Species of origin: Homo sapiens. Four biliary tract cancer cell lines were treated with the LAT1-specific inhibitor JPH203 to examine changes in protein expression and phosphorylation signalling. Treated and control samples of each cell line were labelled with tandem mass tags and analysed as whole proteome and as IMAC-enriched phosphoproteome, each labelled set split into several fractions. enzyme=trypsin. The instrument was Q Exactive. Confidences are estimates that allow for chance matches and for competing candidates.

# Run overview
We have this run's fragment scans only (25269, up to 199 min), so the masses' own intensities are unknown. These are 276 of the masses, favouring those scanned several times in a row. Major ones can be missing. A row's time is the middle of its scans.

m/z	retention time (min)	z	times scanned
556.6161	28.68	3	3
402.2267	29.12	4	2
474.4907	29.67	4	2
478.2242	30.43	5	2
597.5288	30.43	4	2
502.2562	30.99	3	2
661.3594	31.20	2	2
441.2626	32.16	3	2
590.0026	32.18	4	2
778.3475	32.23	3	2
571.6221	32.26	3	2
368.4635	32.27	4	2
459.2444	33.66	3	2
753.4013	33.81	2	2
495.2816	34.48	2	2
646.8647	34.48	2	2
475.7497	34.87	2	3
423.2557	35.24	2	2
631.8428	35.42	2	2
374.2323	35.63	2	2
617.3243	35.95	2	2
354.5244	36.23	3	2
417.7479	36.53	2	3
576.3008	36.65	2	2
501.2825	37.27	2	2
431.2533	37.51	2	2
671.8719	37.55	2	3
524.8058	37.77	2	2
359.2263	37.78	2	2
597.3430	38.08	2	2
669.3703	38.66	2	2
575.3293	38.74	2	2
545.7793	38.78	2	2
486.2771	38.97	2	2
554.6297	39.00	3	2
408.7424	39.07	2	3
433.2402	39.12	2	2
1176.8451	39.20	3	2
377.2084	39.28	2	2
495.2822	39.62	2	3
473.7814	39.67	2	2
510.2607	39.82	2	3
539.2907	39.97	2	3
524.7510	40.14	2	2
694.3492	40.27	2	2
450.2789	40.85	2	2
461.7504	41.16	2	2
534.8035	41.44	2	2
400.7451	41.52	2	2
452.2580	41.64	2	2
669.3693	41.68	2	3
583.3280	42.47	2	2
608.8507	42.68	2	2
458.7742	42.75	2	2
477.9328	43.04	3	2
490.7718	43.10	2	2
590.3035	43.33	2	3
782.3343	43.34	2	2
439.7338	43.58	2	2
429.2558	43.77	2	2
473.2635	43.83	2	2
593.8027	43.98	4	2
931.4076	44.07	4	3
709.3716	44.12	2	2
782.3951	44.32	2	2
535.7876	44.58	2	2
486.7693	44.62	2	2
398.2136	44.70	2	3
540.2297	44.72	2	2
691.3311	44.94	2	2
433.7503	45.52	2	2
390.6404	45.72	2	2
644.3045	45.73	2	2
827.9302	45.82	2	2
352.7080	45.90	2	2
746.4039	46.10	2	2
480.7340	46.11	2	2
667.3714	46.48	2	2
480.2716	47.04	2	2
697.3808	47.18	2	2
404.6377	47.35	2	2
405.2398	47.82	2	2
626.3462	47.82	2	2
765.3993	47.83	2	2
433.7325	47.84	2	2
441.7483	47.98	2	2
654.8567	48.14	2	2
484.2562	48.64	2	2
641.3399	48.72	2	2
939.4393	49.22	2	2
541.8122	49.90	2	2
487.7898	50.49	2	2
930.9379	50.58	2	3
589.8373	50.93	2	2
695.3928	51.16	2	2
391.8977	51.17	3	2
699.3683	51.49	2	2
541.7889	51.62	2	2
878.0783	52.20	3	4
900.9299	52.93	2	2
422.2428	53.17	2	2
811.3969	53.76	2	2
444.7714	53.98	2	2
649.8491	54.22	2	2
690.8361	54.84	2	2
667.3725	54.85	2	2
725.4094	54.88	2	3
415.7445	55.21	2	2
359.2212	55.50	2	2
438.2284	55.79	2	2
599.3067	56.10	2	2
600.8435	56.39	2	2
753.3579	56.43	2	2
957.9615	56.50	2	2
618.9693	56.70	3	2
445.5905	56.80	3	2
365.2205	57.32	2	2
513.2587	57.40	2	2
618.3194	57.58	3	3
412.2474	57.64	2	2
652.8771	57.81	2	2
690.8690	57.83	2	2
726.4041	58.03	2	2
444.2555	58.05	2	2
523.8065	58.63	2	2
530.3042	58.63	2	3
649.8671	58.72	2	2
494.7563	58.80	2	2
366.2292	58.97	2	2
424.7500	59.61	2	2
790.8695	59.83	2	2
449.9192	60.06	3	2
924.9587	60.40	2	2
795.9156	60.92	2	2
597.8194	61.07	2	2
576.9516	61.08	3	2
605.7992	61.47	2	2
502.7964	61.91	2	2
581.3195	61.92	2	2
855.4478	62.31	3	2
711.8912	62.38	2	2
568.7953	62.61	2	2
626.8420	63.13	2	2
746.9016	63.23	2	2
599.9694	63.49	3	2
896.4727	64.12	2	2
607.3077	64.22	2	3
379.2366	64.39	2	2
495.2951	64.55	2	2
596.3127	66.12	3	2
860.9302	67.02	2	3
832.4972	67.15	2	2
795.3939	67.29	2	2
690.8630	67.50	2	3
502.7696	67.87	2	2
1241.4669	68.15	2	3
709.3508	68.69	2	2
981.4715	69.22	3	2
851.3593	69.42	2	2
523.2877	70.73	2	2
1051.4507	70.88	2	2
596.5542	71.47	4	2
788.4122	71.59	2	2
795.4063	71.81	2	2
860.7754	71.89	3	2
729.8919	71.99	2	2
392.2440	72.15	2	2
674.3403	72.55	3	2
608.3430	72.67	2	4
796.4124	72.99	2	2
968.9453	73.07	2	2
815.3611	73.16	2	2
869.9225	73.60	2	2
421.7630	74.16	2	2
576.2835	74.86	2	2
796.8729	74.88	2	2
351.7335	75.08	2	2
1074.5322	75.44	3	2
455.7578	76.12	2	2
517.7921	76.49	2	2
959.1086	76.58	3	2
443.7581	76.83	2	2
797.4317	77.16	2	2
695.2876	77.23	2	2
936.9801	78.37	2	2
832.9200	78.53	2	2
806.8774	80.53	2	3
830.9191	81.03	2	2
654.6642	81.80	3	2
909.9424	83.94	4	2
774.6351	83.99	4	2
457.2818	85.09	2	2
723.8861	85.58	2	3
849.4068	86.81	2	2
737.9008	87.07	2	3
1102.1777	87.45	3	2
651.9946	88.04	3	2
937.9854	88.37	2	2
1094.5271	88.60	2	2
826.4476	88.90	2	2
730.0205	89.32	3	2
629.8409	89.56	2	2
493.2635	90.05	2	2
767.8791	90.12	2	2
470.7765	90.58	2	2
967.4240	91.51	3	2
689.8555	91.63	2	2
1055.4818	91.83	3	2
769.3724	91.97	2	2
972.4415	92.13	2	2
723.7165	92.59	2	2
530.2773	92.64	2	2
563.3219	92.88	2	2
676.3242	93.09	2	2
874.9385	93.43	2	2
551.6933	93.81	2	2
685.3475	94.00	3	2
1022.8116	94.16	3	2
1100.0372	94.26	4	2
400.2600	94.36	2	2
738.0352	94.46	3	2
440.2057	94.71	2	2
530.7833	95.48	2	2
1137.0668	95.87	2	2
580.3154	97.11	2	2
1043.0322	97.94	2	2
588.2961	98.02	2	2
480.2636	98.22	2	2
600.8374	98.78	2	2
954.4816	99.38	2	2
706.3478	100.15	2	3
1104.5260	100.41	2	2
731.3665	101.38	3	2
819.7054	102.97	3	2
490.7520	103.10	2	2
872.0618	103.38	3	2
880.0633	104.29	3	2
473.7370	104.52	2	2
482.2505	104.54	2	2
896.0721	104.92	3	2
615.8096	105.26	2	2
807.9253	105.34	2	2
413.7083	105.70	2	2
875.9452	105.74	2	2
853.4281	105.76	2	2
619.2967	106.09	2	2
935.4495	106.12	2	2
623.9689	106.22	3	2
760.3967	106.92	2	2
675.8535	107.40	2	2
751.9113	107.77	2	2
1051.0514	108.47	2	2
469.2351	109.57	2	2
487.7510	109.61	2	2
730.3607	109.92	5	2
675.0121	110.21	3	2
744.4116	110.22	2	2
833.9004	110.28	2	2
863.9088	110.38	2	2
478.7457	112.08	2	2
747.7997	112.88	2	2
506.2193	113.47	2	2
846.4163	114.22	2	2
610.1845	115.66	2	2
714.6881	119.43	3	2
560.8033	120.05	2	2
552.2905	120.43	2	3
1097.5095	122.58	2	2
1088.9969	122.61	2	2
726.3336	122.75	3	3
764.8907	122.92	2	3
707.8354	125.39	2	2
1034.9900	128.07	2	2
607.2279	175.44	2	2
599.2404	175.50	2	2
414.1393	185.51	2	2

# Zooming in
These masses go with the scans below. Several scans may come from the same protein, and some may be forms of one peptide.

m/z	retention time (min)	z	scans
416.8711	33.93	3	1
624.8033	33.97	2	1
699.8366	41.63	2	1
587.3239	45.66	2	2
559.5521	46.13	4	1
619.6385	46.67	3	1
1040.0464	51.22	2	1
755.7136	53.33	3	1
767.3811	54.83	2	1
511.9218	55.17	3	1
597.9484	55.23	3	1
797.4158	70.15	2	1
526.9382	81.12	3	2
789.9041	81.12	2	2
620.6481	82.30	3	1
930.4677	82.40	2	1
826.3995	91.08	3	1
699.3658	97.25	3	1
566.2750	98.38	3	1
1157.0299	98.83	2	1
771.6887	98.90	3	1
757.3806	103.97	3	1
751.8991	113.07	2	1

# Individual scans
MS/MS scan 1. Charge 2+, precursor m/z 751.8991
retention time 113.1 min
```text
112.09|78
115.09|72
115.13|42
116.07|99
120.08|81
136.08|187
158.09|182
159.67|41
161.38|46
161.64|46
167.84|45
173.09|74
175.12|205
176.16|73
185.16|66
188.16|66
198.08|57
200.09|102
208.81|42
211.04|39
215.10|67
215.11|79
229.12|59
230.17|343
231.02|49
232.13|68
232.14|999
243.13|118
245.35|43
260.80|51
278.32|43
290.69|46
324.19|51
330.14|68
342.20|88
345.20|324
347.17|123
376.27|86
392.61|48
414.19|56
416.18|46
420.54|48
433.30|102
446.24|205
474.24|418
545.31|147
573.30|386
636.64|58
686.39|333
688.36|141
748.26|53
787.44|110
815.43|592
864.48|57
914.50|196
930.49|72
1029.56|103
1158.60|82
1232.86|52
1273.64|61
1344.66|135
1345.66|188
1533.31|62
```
Annotated peaks:
y1 +R	175.12
y2 +G	232.14
y3 +D	347.17
y6 +VLE	688.36
y8 +LE	930.49
y9 +V	1029.56
y10 +E	1158.60
b1 +[+229.1629]-D	345.20
b2 +E	474.24
b3 +V	573.30
b4 +L	686.39
b5 +E	815.43
b6 +V	914.50
y1-NH3	158.09
y2-NH3	215.11
y3-NH3	330.14
a2	446.24
a3	545.31
a5	787.44
int(EV)	229.12
int(LE)	243.13
int(EVL-H2O)	324.19
int(EVL)	342.20
imm(R-NH3)	112.09
tag ion	230.17
Match: [+229.1629]-DEVLEVLEDGR
Match probability: 0.99
From: Epidermal growth factor receptor kinase substrate 8-like protein 2 (EPS8L2, Q9H6S3)

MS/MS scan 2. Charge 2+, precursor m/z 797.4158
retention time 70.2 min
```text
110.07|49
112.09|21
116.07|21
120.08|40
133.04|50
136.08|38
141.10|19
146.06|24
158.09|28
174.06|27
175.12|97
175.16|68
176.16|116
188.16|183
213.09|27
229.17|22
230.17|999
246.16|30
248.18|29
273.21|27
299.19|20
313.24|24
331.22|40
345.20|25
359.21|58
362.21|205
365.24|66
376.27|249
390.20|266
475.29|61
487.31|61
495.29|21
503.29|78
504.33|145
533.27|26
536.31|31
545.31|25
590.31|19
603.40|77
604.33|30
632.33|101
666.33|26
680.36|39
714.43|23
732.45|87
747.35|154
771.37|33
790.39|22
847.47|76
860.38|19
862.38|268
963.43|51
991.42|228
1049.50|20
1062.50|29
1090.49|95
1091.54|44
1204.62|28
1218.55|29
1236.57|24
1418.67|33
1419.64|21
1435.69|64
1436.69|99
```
Annotated peaks:
y1 +K[+229.1629]	376.27
y2 +Q	504.33
y3 +V	603.40
y4 +E	732.45
y5 +D	847.47
y7 +ED	1091.54
y8 +L	1204.62
b1 +[+229.1629]-C[+57.0215]	390.20
b2 +L	503.29
b3 +E	632.33
b4 +D	747.35
b5 +D	862.38
b6 +E	991.42
b7 +V	1090.49
b8 +Q	1218.55
y2-NH3	487.31
y4-H2O	714.43
a1	362.21
a2	475.29
a3	604.33
a6	963.43
a7	1062.50
imm(C(cam))	133.04
tag ion	230.17
Match: [+229.1629]-C[+57.0215]LEDDEVQK[+229.1629]
Match probability: 0.99
From: Claudin-1 (CLDN1, O95832)

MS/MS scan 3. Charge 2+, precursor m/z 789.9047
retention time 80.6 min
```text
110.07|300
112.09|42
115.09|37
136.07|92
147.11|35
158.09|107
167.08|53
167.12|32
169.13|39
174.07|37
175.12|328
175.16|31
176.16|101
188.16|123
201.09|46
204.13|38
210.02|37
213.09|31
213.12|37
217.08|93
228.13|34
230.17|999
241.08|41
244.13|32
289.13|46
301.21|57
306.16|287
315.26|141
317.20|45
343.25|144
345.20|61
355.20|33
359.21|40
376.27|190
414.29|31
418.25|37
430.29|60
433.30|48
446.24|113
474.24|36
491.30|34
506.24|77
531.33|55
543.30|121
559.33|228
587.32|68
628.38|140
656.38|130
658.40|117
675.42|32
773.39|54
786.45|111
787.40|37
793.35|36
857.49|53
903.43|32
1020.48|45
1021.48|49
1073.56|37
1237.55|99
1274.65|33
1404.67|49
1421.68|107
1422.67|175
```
Annotated peaks:
y1 +R	175.12
y2 +M	306.16
y4 +AE	506.24
y7 +ASE	793.35
y9 +VQ	1020.48
b1 +[+229.1629]-L	343.25
b2 +S	430.29
b3 +E	559.33
b4 +V	658.40
b5 +Q	786.45
b6 +A	857.49
b8 +SE	1073.56
b11 +AEM	1404.67
y1-NH3	158.09
y2-NH3	289.13
a1	315.26
a3	531.33
imm(R-NH3)	112.09
tag ion	230.17
y9 isotope	1021.48
Match: [+229.1629]-LSEVQASEAEMR
Match probability: 0.99
From: Probable ATP-dependent RNA helicase DHX37 (DHX37, Q8IY37)

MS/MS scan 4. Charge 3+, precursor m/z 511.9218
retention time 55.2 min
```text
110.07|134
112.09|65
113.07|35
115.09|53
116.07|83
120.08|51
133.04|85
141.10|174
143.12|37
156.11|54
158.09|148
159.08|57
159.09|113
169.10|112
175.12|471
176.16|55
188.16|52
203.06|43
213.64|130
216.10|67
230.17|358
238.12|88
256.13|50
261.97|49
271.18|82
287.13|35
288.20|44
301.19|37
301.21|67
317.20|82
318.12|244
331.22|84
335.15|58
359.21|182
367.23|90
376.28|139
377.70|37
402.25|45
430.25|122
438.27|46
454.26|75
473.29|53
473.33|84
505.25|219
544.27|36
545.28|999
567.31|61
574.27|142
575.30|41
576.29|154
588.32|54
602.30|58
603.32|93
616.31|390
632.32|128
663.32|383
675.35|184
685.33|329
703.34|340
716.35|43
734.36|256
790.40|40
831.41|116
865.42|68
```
Annotated peaks:
y1 +R	175.12
y2 +C[+57.0215]	335.15
y4 +GI	505.25
y5 +A	576.29
y6 +S	663.32
y7 +A	734.36
y8 +P	831.41
b1 +[+229.1629]-E	359.21
b2 +A	430.25
b3 +D	545.28
b4 +A	616.31
b5 +S	703.34
y1-NH3	158.09
y2-NH3	318.12
y7-H2O	716.35
b5-H2O	685.33
a1	331.22
a2	402.25
a4	588.32
a5	675.35
int(PA-CO)	141.10
int(AS)	159.08
int(PA)	169.10
int(SAG)	216.10
int(ASP-H2O)	238.12
int(ASP)	256.13
int(ASAG)	287.13
imm(R-NH3)	112.09
imm(C(cam))	133.04
tag ion	230.17
Match: [+229.1629]-EADASPASAGIC[+57.0215]R
Match probability: 0.99
From: Nuclear pore complex protein Nup85 (NUP85, Q9BW27)

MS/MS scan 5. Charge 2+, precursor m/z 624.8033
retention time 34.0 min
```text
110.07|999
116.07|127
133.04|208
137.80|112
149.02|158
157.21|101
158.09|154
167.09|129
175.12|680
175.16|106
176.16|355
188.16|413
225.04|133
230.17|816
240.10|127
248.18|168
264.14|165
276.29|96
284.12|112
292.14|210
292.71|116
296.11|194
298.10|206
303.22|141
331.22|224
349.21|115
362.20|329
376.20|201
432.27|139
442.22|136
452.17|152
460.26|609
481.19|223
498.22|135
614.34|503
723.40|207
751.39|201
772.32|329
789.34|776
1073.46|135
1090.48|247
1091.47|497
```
Annotated peaks:
y1 +R	175.12
y3 +C[+57.0215]Y	498.22
y6 +PGH	789.34
b1 +[+229.1629]-T	331.22
b2 +E	460.26
b4 +PG	614.34
b5 +H	751.39
b5++	376.20
y1-NH3	158.09
y3-NH3	481.19
y6-NH3	772.32
a1	303.22
a2	432.27
a5	723.40
int(EPG)	284.12
int(PGH)	292.14
int(HC[+57.0215])	298.10
int(PGHC[+57.0215])	452.17
imm(H)	110.07
imm(C(cam))	133.04
tag ion	230.17
Match: [+229.1629]-TEPGHC[+57.0215]YR
Match probability: 0.95
From: Probable ATP-dependent RNA helicase DHX37 (DHX37, Q8IY37)

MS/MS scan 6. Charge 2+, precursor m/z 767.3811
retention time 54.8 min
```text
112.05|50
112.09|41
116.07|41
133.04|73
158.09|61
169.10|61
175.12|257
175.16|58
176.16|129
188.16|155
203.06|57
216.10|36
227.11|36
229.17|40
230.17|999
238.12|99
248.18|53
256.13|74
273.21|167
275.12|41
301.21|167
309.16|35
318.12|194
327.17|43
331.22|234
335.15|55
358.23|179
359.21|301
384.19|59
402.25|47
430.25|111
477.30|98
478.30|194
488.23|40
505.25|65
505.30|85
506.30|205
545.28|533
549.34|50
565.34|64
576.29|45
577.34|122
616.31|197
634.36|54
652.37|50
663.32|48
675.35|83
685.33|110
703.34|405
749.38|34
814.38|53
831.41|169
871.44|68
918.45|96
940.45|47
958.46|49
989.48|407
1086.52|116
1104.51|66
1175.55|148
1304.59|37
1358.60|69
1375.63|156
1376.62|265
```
Same neutral mass as scan 4, at another charge and at about the same time. Recurring here: that scan's b4, b5, y1, y2, y4, y5, y6 and y8.
Annotated peaks:
y1 +R	175.12
y2 +C[+57.0215]	335.15
y4 +GI	505.25
y5 +A	576.29
y6 +S	663.32
y8 +PA	831.41
y9 +S	918.45
y10 +A	989.48
y11 +D	1104.51
y12 +A	1175.55
b1 +[+229.1629]-E	359.21
b2 +A	430.25
b3 +D	545.28
b4 +A	616.31
b5 +S	703.34
b7 +PA	871.44
b8 +S	958.46
b10 +AG	1086.52
y1-NH3	158.09
y2-NH3	318.12
y4-NH3	488.23
y8-NH3	814.38
b5-H2O	685.33
b8-H2O	940.45
a1	331.22
a2	402.25
a5	675.35
int(PA)	169.10
int(SAG)	216.10
int(ASP-H2O)	238.12
int(ASP)	256.13
int(ASPA)	327.17
int(PASAG)	384.19
imm(R-NH3)	112.09
imm(C(cam))	133.04
tag ion	230.17
Match: [+229.1629]-EADASPASAGIC[+57.0215]R
Match probability: 0.99
From: Nuclear pore complex protein Nup85 (NUP85, Q9BW27)

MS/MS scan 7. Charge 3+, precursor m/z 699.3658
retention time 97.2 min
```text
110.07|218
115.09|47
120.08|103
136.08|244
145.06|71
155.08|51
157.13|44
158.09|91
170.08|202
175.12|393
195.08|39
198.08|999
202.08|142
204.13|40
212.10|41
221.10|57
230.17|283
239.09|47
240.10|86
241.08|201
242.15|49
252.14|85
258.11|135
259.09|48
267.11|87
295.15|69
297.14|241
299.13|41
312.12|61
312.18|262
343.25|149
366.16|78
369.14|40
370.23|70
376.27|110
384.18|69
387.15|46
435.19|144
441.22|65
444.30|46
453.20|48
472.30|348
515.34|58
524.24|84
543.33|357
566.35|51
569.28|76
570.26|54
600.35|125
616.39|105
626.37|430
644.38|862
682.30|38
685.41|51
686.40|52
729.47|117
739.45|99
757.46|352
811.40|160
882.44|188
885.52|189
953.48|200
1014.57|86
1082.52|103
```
Annotated peaks:
y1 +R	175.12
y2 +H	312.18
y3 +E	441.22
y4 +Q	569.28
y6 +IQ[+0.9840]	811.40
y7 +A	882.44
y8 +A	953.48
y9 +E	1082.52
b1 +[+229.1629]-L	343.25
b2 +E	472.30
b3 +A	543.33
b4 +T	644.38
b5 +L	757.46
b6 +Q	885.52
b7 +E	1014.57
y1-NH3	158.09
y2-NH3	295.15
b4-H2O	626.37
b5-H2O	739.45
a2	444.30
a3	515.34
a4	616.39
a5	729.47
int(QE-H2O)	240.10
int(EE-H2O)	241.08
int(LQ)	242.15
int(QE)	258.11
int(EE)	259.09
int(EH)	267.11
int(QEE-H2O)	369.14
int(QEE)	387.15
imm(H)	110.07
tag ion	230.17
Match: [+229.1629]-LEATLQEEAAIQ[+0.9840]QEHR
Match probability: 0.55
Other candidates: [+229.1629]-LEATLQEEAAIQQ[+0.9840]EHR (prob. 0.45)
From: Mitochondrial proton/calcium exchanger protein (LETM1, O95202)

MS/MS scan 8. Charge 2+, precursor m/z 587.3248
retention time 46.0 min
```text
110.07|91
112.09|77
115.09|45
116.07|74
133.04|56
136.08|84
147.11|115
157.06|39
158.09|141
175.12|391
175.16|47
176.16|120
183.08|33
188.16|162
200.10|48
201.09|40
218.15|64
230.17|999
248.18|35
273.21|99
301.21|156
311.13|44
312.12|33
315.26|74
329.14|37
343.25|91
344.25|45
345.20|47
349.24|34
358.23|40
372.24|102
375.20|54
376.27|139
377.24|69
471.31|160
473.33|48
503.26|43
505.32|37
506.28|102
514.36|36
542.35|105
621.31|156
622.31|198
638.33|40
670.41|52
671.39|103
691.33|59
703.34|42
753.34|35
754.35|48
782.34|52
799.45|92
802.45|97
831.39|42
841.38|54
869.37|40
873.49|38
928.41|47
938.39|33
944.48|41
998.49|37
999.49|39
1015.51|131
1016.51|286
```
Annotated peaks:
y1 +R	175.12
y4 +AQE	503.26
y6 +AE	703.34
y7 +Q	831.39
b1 +[+229.1629]-L	343.25
b2 +Q	471.31
b3 +A	542.35
b4 +E	671.39
y1-NH3	158.09
a1	315.26
a3	514.36
int(QAE-H2O)	311.13
int(QAE)	329.14
imm(R-NH3)	112.09
tag ion	230.17
Match: [+229.1629]-LQAEAQER
Match probability: 0.50
Other candidates: [+229.1629]-LQAEQAER (prob. 0.05)
From: Outer dynein arm-docking complex subunit 3 (ODAD3, A5D8V7), if the peptide is right

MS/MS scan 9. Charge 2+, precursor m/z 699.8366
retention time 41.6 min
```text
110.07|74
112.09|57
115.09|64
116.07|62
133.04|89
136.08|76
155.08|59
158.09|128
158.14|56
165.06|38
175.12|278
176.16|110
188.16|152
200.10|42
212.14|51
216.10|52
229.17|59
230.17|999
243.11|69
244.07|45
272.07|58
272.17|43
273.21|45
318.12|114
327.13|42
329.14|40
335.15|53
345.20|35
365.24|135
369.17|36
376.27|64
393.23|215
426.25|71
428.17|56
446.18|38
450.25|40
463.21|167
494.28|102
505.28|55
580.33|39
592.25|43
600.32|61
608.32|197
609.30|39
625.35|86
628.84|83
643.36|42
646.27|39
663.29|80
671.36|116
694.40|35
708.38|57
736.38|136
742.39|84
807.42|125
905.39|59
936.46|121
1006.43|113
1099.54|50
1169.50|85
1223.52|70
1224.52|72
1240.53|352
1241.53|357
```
Annotated peaks:
y1 +R	175.12
y2 +C[+57.0215]	335.15
y3 +Q	463.21
y4 +E	592.25
y5 +A	663.29
y7 +NQ	905.39
y8 +T	1006.43
b1 +[+229.1629]-Y	393.23
b2 +T	494.28
b3 +N	608.32
b4 +Q	736.38
b5 +A	807.42
b6 +E	936.46
y1-NH3	158.09
y2-NH3	318.12
y3-NH3	446.18
y5-NH3	646.27
a1	365.24
a3	580.33
a4	708.38
int(QAE)	329.14
imm(R-NH3)	112.09
imm(C(cam))	133.04
imm(Y)	136.08
tag ion	230.17
Match: [+229.1629]-YTNQAEQC[+57.0215]R
Match probability: 0.99
From: Signal recognition particle subunit SRP72 (SRP72, O76094)

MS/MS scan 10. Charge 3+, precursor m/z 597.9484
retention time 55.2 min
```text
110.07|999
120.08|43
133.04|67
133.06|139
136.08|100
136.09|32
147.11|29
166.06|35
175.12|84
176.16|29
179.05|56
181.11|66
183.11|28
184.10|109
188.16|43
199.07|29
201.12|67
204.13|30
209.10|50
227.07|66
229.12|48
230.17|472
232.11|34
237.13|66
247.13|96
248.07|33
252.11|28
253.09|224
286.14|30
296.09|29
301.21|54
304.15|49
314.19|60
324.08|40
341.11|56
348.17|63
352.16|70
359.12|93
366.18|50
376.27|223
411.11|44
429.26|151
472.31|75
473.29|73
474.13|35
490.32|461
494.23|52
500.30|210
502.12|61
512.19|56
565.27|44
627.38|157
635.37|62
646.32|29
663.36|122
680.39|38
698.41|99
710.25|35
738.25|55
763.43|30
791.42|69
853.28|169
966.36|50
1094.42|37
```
Annotated peaks: no ion series assigned
Match: no peptide assigned

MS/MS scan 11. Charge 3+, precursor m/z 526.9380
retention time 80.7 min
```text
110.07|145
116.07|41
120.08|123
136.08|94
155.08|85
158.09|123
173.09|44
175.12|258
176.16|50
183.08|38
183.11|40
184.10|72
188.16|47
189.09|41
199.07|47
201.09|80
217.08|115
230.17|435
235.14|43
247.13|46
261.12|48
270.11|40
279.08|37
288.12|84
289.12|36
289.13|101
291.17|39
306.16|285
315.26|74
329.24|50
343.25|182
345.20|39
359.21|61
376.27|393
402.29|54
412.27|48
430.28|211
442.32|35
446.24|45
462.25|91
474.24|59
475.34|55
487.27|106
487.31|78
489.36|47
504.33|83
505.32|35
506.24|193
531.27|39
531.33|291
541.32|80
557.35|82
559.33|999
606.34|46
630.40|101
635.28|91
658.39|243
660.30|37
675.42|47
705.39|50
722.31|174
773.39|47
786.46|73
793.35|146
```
The same neutral mass as scan 3, in a different charge state and at about the same time. Shared peaks include scan 3's b2, b3, b4, b5, y1, y2, y4 and y7.
Annotated peaks:
y1 +R	175.12
y2 +M	306.16
y4 +AE	506.24
y5 +E	635.28
y6 +S	722.31
y7 +A	793.35
b1 +[+229.1629]-L	343.25
b2 +S	430.28
b3 +E	559.33
b4 +V	658.39
b5 +Q	786.46
y1-NH3	158.09
y2-NH3	289.13
b2-H2O	412.27
b3-H2O	541.32
a1	315.26
a2	402.29
a3	531.33
a4	630.40
int(EA-CO)	173.09
int(EA-H2O)	183.08
int(SE-CO)	189.09
int(SE-H2O)	199.07
int(EA)	201.09
int(SE)	217.08
int(ASE-H2O)	270.11
int(ASE)	288.12
tag ion	230.17
Match: [+229.1629]-LSEVQASEAEMR
Match probability: 0.99
From: Probable ATP-dependent RNA helicase DHX37 (DHX37, Q8IY37)

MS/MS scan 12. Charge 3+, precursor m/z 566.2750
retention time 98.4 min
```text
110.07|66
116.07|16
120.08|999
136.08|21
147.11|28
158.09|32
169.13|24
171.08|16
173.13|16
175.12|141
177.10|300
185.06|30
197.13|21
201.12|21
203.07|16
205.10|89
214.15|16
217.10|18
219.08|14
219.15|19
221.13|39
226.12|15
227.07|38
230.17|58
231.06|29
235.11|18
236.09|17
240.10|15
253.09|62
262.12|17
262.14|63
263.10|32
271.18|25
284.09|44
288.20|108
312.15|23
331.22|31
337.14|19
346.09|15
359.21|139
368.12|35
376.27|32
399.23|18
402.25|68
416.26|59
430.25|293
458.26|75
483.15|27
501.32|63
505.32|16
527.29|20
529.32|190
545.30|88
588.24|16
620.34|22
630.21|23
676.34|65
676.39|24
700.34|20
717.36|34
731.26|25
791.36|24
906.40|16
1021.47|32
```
Annotated peaks:
y1 +R	175.12
y2 +L	288.20
y3 +Q	416.26
y4 +E	545.30
y5 +M	676.34
y7 +DD	906.40
b1 +[+229.1629]-E	359.21
b2 +A	430.25
b3 +V	529.32
b4 +F	676.39
b7 +DDD	1021.47
y1-NH3	158.09
y2-NH3	271.18
y3-NH3	399.23
y4-H2O	527.29
a1	331.22
a2	402.25
a3	501.32
int(DD-CO)	203.07
int(DD)	231.06
int(FD-CO)	235.11
int(FD)	263.10
int(DDD)	346.09
imm(F)	120.08
tag ion	230.17
Match: [+229.1629]-EAVFDDDMEQLR
Match probability: 0.99
From: CLIP-associating protein 1 (CLASP1, Q7Z460)

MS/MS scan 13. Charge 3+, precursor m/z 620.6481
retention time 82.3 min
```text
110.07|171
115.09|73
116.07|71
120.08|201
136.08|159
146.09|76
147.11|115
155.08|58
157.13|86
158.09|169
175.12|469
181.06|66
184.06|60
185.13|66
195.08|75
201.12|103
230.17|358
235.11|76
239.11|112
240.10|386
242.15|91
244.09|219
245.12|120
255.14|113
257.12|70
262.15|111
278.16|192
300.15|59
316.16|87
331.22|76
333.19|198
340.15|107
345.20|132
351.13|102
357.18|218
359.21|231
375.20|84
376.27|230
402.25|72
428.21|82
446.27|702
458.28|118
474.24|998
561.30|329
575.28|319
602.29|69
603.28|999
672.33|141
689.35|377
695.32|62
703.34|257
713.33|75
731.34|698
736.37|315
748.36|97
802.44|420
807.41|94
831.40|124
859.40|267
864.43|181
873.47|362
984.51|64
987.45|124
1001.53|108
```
Annotated peaks:
y1 +R	175.12
y2 +S	262.15
y3 +A	333.19
y4 +I	446.27
y5 +D	561.30
y6 +Q	689.35
y7 +L	802.44
y8 +A	873.47
y9 +Q	1001.53
b1 +[+229.1629]-E	359.21
b2 +D	474.24
b3 +E	603.28
b4 +Q	731.34
b5 +Q	859.40
b6 +Q	987.45
y1-NH3	158.09
y2-NH3	245.12
y3-NH3	316.16
y6-NH3	672.33
y9-NH3	984.51
b4-H2O	713.33
a1	331.22
a3	575.28
a4	703.34
a5	831.40
int(AL-CO)	157.13
int(AL)	185.13
int(LQ)	242.15
int(QD)	244.09
int(QQ)	257.12
int(DIA)	300.15
int(LQD)	357.18
int(ALQD)	428.21
tag ion	230.17
Match: [+229.1629]-EDEQQQALQDIASR
Match probability: 0.99
From: DNA ligase 3 (LIG3, P49916)

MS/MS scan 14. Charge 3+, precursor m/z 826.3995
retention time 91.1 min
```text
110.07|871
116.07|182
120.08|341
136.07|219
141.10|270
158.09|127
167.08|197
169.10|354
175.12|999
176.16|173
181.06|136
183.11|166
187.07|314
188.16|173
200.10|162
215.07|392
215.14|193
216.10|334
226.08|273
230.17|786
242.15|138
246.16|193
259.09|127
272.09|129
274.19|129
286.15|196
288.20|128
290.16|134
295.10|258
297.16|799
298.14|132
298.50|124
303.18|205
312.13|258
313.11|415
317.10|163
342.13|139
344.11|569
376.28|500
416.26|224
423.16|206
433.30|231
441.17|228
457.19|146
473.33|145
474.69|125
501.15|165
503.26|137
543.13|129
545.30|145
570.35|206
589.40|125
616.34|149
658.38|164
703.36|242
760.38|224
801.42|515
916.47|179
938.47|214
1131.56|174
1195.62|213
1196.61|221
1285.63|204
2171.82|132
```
Annotated peaks: no ion series assigned
Match: no peptide assigned

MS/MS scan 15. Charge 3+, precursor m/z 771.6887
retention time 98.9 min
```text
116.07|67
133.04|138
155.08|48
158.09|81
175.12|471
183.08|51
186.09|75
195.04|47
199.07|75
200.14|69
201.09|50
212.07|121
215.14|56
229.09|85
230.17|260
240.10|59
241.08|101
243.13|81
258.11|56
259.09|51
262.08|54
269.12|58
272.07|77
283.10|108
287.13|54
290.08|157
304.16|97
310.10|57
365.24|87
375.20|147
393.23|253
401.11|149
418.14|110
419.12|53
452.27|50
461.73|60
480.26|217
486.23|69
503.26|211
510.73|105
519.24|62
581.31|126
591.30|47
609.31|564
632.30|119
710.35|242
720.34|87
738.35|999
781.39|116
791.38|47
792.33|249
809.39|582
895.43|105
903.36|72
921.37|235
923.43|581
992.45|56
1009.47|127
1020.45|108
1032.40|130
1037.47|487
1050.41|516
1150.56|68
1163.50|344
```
Annotated peaks:
y1 +R	175.12
y2 +E	304.16
y3 +A	375.20
y4 +Q	503.26
y5 +E	632.30
y6 +C[+57.0215]	792.33
y7 +E	921.37
y8 +E	1050.41
y9 +I	1163.50
b1 +[+229.1629]-Y	393.23
b2 +S	480.26
b3 +E	609.31
b4 +E	738.35
b5 +A	809.39
b6 +N	923.43
b7 +N	1037.47
b8 +L	1150.56
y1-NH3	158.09
y2-NH3	287.13
y4-NH3	486.23
y7-H2O	903.36
y8-H2O	1032.40
b3-H2O	591.30
b4-H2O	720.34
b5-H2O	791.38
b7-NH3	1020.45
a1	365.24
a2	452.27
a3	581.31
a4	710.35
a5	781.39
a6	895.43
a7	1009.47
int(EA-H2O)	183.08
int(AN)	186.09
int(EA)	201.09
int(IE-CO)	215.14
int(NN)	229.09
int(EQ-H2O)	240.10
int(EE-H2O)	241.08
int(IE)	243.13
int(EQ)	258.11
int(EE)	259.09
int(EC[+57.0215]-CO)	262.08
int(EC[+57.0215]-H2O)	272.07
int(EC[+57.0215])	290.08
int(EEC[+57.0215]-H2O)	401.11
int(C[+57.0215]EQ)	418.14
int(EEC[+57.0215])	419.12
imm(C(cam))	133.04
tag ion	230.17
Match: [+229.1629]-YSEEANNLIEEC[+57.0215]EQAER
Match probability: 0.99
From: ERO1-like protein alpha (ERO1A, Q96HE7)

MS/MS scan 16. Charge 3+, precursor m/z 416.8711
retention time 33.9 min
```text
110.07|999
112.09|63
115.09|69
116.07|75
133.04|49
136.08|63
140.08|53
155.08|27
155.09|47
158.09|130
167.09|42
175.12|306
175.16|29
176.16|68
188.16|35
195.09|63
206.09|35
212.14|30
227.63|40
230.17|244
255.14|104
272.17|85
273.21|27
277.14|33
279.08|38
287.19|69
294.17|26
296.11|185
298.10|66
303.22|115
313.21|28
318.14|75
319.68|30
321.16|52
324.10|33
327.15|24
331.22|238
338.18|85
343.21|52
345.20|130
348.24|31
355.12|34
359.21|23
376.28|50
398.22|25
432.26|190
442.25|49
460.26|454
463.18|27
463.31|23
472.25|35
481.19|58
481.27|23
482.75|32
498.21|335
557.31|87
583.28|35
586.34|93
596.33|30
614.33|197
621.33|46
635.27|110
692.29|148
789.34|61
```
Same neutral mass as scan 5, in a different charge state and at about the same time. Recurring here: scan 5's b1, b2, b4, y1, y3 and y6.
Annotated peaks:
y1 +R	175.12
y2 +Y	338.18
y3 +C[+57.0215]	498.21
y4 +H	635.27
y4++	318.14
y5 +G	692.29
y6 +P	789.34
b1 +[+229.1629]-T	331.22
b2 +E	460.26
b3 +P	557.31
b4 +G	614.33
y1-NH3	158.09
y2-NH3	321.16
y3-NH3	481.19
b2-H2O	442.25
b4-H2O	596.33
a1	303.22
a2	432.26
a4	586.34
int(PG)	155.08
int(GH-CO)	167.09
int(GH)	195.09
int(C[+57.0215]Y-CO)	296.11
int(HC[+57.0215])	298.10
int(C[+57.0215]Y)	324.10
int(GHC[+57.0215])	355.12
imm(H)	110.07
imm(R-NH3)	112.09
imm(C(cam))	133.04
imm(Y)	136.08
tag ion	230.17
Match: [+229.1629]-TEPGHC[+57.0215]YR
Match probability: 0.99
From: Probable ATP-dependent RNA helicase DHX37 (DHX37, Q8IY37)

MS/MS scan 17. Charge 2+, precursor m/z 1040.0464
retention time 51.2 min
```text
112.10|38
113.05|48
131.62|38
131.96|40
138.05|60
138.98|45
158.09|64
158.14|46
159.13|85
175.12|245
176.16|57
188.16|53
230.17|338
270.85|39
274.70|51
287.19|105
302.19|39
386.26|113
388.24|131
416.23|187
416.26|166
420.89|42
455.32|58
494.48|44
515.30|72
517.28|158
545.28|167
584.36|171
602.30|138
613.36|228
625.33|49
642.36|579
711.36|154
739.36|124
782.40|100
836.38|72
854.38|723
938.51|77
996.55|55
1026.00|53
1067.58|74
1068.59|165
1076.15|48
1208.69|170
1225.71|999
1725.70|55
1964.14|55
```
Annotated peaks:
y1 +R	175.12
y3 +QL	416.26
y5 +PE	642.36
y8 +PK[+229.1629]E	1225.71
y8++	613.36
b1 +[+229.1629]-G	287.19
b2 +E	416.23
b3 +E	545.28
b4 +G	602.30
b5 +H	739.36
b6 +D	854.38
y1-NH3	158.09
y5-NH3	625.33
y8-NH3	1208.69
b6-H2O	836.38
a2	388.24
a3	517.28
a5	711.36
int(PK[+229.1629])	455.32
int(PK[+229.1629]E)	584.36
int(PK[+229.1629]EPEQ)	938.51
tag ion	230.17
Match: [+229.1629]-GEEGHDPK[+229.1629]EPEQLR
Match probability: 0.99
From: Heterogeneous nuclear ribonucleoprotein A3 (HNRNPA3, P51991)

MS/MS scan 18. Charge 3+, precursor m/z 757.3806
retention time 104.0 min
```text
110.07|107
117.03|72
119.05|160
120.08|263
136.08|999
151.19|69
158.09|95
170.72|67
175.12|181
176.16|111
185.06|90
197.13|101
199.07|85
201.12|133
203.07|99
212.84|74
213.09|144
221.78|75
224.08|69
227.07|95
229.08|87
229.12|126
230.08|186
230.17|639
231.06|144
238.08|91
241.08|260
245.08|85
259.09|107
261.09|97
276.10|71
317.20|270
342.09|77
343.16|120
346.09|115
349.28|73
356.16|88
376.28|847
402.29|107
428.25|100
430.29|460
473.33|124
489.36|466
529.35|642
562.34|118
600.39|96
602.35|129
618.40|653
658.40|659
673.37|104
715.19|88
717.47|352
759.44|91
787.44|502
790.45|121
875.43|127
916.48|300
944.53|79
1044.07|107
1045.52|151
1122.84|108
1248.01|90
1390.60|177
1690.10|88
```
Annotated peaks:
y1 +K[+229.1629]	376.28
y2 +L	489.36
y3 +E	618.40
y4 +V	717.47
b1 +[+229.1629]-S	317.20
b2 +I	430.29
b3 +V	529.35
b4 +E	658.40
b5 +E	787.44
b6 +E	916.48
b7 +E	1045.52
b10 +DDD	1390.60
y3-H2O	600.39
a2	402.29
a5	759.44
int(VE-CO)	201.12
int(DD-CO)	203.07
int(ED-H2O)	227.07
int(VE)	229.12
int(DD)	231.06
int(EE-H2O)	241.08
int(ED)	245.08
int(EE)	259.09
int(DDD)	346.09
imm(Y)	136.08
tag ion	230.17
Match: [+229.1629]-SIVEEEEDDDYVELK[+229.1629]
Match probability: 0.99
From: Lipopolysaccharide-responsive and beige-like anchor protein (LRBA, P50851)

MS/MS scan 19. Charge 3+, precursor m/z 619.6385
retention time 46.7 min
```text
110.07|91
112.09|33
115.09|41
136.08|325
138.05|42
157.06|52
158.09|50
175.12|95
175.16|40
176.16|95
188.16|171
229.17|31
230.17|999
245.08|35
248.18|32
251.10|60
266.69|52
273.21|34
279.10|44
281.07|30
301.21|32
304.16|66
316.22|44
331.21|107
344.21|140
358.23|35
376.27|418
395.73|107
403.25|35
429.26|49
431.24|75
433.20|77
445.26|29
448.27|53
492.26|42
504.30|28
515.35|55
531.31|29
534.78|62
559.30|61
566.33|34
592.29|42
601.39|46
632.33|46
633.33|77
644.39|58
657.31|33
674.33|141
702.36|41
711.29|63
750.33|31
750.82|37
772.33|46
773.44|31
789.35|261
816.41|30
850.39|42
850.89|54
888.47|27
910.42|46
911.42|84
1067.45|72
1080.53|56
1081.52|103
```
Annotated peaks:
y1 +K[+229.1629]	376.27
y2++ +R	266.69
y3++ +E	331.21
y4++ +E	395.73
y6++ +YD	534.78
y7++ +D	592.29
b1 +[+229.1629]-N	344.21
b2 +S	431.24
b3 +Q	559.30
b4 +D	674.33
b5 +D	789.35
b7 +YD	1067.45
y2-NH3	515.35
y3-NH3	644.39
y4-NH3	773.44
y5-NH3	888.47
b4-NH3	657.31
b5-NH3	772.33
a1	316.22
a2	403.25
a3	531.31
int(DE)	245.08
int(DY-CO)	251.10
int(DY)	279.10
imm(R-NH3)	112.09
imm(Y)	136.08
tag ion	230.17
Match: [+229.1629]-NSQDDYDEERK[+229.1629]
Match probability: 0.99
From: Signal recognition particle subunit SRP72 (SRP72, O76094)

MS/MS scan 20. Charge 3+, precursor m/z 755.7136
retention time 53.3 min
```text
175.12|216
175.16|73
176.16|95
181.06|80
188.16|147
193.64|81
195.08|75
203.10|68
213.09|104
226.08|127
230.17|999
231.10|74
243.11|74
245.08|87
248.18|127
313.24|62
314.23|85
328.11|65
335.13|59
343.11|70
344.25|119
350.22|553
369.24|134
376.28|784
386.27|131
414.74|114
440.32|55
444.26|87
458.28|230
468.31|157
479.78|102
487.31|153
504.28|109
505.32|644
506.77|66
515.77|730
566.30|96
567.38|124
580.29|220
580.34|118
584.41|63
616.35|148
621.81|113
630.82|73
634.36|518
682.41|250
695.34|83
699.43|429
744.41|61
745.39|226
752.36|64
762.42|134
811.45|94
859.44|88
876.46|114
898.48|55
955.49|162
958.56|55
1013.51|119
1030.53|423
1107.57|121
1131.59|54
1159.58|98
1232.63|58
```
Annotated peaks:
y1 +K[+229.1629]	376.28
y2 +E	505.32
y3 +E	634.36
y4 +Q	762.42
y5 +N	876.46
b1 +[+229.1629]-R	386.27
b1++	193.64
b3 +VV	584.41
b4 +D	699.43
b4++	350.22
b5++ +E	414.74
b7 +SD	1030.53
b7++	515.77
b8 +E	1159.58
b8++	580.29
b9++ +T	630.82
b10++ +E	695.34
b11++ +N	752.36
y2-H2O	487.31
y3-H2O	616.35
y4-H2O	744.41
y4-NH3	745.39
y5-NH3	859.44
b2-NH3	468.31
b3-NH3	567.38
b4-NH3	682.41
b5-NH3	811.45
b6-NH3	898.48
b7-NH3	1013.51
b7-H2O++	506.77
b9-H2O++	621.81
int(ET-CO)	203.10
int(ET-H2O)	213.09
int(ET)	231.10
int(NQ)	243.11
int(DE)	245.08
tag ion	230.17
Match: [+229.1629]-RVVDESDETENQEEK[+229.1629]
Match probability: 0.99
From: WD repeat and HMG-box DNA-binding protein 1 (WDHD1, O75717)

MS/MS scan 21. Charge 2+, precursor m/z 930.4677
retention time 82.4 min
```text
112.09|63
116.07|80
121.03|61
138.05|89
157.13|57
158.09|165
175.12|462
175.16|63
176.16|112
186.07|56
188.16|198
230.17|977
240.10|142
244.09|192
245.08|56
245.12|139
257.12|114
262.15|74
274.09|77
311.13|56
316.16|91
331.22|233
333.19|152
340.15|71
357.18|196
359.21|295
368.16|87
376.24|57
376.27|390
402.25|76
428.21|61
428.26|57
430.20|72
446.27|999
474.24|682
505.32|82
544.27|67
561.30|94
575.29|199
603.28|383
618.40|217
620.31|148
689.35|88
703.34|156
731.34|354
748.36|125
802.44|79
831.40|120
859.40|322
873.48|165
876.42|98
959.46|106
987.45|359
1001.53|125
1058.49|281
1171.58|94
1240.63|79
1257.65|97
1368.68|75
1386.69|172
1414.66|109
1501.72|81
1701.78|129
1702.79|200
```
The same neutral mass as scan 13, at another charge and at about the same time. Shared peaks include that scan's y2, y3, y4, y5, y6, y7, y8 and y9.
Annotated peaks:
y1 +R	175.12
y2 +S	262.15
y3 +A	333.19
y4 +I	446.27
y5 +D	561.30
y6 +Q	689.35
y7 +L	802.44
y8 +A	873.48
y9 +Q	1001.53
y11 +QQ	1257.65
y12 +E	1386.69
y13 +D	1501.72
b1 +[+229.1629]-E	359.21
b2 +D	474.24
b3 +E	603.28
b4 +Q	731.34
b5 +Q	859.40
b6 +Q	987.45
b7 +A	1058.49
b8 +L	1171.58
b10 +QD	1414.66
y1-NH3	158.09
y2-NH3	245.12
y3-NH3	316.16
y4-H2O	428.26
y5-NH3	544.27
y11-NH3	1240.63
y12-H2O	1368.68
a1	331.22
a3	575.29
a4	703.34
a5	831.40
a6	959.46
int(QD)	244.09
int(DE)	245.08
int(QQ)	257.12
int(LQD)	357.18
int(ALQD)	428.21
imm(R-NH3)	112.09
tag ion	230.17
Match: [+229.1629]-EDEQQQALQDIASR
Match probability: 0.99
From: DNA ligase 3 (LIG3, P49916)

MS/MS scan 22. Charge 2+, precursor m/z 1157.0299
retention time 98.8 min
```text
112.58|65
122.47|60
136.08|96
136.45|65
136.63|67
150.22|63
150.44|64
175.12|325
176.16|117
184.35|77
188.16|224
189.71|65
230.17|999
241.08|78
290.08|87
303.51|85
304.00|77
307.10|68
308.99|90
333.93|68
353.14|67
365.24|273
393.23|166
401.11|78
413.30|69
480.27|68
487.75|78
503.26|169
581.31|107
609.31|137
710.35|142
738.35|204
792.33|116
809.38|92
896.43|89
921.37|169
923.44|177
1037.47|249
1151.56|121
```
The same neutral mass as scan 15, in a different charge state and at about the same time. Shared peaks include scan 15's b4, b5, b6, b7, y1, y4, y6 and y7.
Annotated peaks:
y1 +R	175.12
y4 +QAE	503.26
y6 +C[+57.0215]E	792.33
y7 +E	921.37
b1 +[+229.1629]-Y	393.23
b2 +S	480.27
b3 +E	609.31
b4 +E	738.35
b5 +A	809.38
b6 +N	923.44
b7 +N	1037.47
a1	365.24
a3	581.31
a4	710.35
int(EC[+57.0215])	290.08
imm(Y)	136.08
tag ion	230.17
Match: [+229.1629]-YSEEANNLIEEC[+57.0215]EQAER
Match probability: 0.99
From: ERO1-like protein alpha (ERO1A, Q96HE7)

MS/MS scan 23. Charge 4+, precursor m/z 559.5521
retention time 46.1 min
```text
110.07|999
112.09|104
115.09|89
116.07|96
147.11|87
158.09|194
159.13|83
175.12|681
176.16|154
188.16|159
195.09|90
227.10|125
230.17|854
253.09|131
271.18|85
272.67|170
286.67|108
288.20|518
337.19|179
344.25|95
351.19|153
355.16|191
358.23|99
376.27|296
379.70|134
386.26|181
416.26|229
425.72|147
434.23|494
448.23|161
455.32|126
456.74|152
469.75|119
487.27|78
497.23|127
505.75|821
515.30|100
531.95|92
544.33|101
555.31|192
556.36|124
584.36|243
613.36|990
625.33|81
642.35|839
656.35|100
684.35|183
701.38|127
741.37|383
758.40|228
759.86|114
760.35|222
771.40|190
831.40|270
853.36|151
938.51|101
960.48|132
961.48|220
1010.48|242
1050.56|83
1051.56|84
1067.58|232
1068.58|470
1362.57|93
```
Against scan 17, the neutral mass is about 156.10 Da heavier. Recurring here: scan 17's y1, y3, y5 and y8++. Shifted by that mass: scan 17's b3 to 701.38 (b4 here), b4 to 758.40 (b5 here), b6 to 1010.48 (b7 here).
Annotated peaks:
y1 +R	175.12
y2 +L	288.20
y3 +Q	416.26
y5 +PE	642.35
y6 +E	771.40
y8++ +PK[+229.1629]	613.36
b3++ +[+229.1629]-RGE	286.67
b4 +E	701.38
b4++	351.19
b5 +G	758.40
b5++	379.70
b6++ +H	448.23
b7 +D	1010.48
b7++	505.75
b10+++ +PK[+229.1629]E	531.95
y1-NH3	158.09
y2-NH3	271.18
y5-NH3	625.33
b3-NH3	555.31
b4-NH3	684.35
b5-NH3	741.37
b7-NH3++	497.23
int(GH)	195.09
int(EP)	227.10
int(HD)	253.09
int(PEQ)	355.16
int(PK[+229.1629])	455.32
int(PK[+229.1629]E)	584.36
int(PK[+229.1629]EPEQ)	938.51
imm(H)	110.07
imm(R-NH3)	112.09
tag ion	230.17
Match: [+229.1629]-RGEEGHDPK[+229.1629]EPEQLR
Match probability: 0.99
From: Heterogeneous nuclear ribonucleoprotein A3 (HNRNPA3, P51991)

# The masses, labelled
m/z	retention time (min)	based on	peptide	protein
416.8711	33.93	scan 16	[+229.1629]-TEPGHC[+57.0215]YR	DHX37
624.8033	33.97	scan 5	[+229.1629]-TEPGHC[+57.0215]YR	DHX37
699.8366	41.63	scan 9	[+229.1629]-YTNQAEQC[+57.0215]R	SRP72
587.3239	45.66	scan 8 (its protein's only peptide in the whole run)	[+229.1629]-LQAEAQER (only a guess)	ODAD3, if the peptide is right (rests on one peptide)
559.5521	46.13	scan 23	[+229.1629]-RGEEGHDPK[+229.1629]EPEQLR	HNRNPA3
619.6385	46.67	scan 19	[+229.1629]-NSQDDYDEERK[+229.1629]	SRP72
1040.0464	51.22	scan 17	[+229.1629]-GEEGHDPK[+229.1629]EPEQLR	HNRNPA3
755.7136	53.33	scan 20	[+229.1629]-RVVDESDETENQEEK[+229.1629]	WDHD1
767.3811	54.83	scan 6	[+229.1629]-EADASPASAGIC[+57.0215]R	NUP85
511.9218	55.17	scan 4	[+229.1629]-EADASPASAGIC[+57.0215]R	NUP85
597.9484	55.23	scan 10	not assigned	-
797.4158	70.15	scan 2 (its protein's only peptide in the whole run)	[+229.1629]-C[+57.0215]LEDDEVQK[+229.1629]	CLDN1 (rests on one peptide)
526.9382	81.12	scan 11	[+229.1629]-LSEVQASEAEMR	DHX37
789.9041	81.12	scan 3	[+229.1629]-LSEVQASEAEMR	DHX37
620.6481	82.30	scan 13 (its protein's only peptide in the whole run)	[+229.1629]-EDEQQQALQDIASR	LIG3 (rests on one peptide)
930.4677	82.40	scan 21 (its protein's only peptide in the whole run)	[+229.1629]-EDEQQQALQDIASR	LIG3 (rests on one peptide)
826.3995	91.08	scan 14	not assigned	-
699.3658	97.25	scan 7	[+229.1629]-LEATLQEEAAIQ[+0.9840]QEHR (site uncertain)	LETM1
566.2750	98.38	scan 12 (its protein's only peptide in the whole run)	[+229.1629]-EAVFDDDMEQLR	CLASP1 (rests on one peptide)
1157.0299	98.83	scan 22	[+229.1629]-YSEEANNLIEEC[+57.0215]EQAER	ERO1A
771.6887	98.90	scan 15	[+229.1629]-YSEEANNLIEEC[+57.0215]EQAER	ERO1A
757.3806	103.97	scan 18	[+229.1629]-SIVEEEEDDDYVELK[+229.1629]	LRBA
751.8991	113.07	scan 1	[+229.1629]-DEVLEVLEDGR	EPS8L2

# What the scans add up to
- Scans 3, 5, 11 and 16: 2 peptides of Probable ATP-dependent RNA helicase DHX37 (DHX37, Q8IY37). These scans cover residues 100-111 and 675-682 of its 1157 residues.
- Scans 9 and 19: 2 peptides of Signal recognition particle subunit SRP72 (SRP72, O76094). These scans cover residues 138-148 and 316-324 of its 671 residues.
- Scans 17 and 23: 2 peptides of Heterogeneous nuclear ribonucleoprotein A3 (HNRNPA3, P51991). These scans cover residues 21-35 of its 378 residues.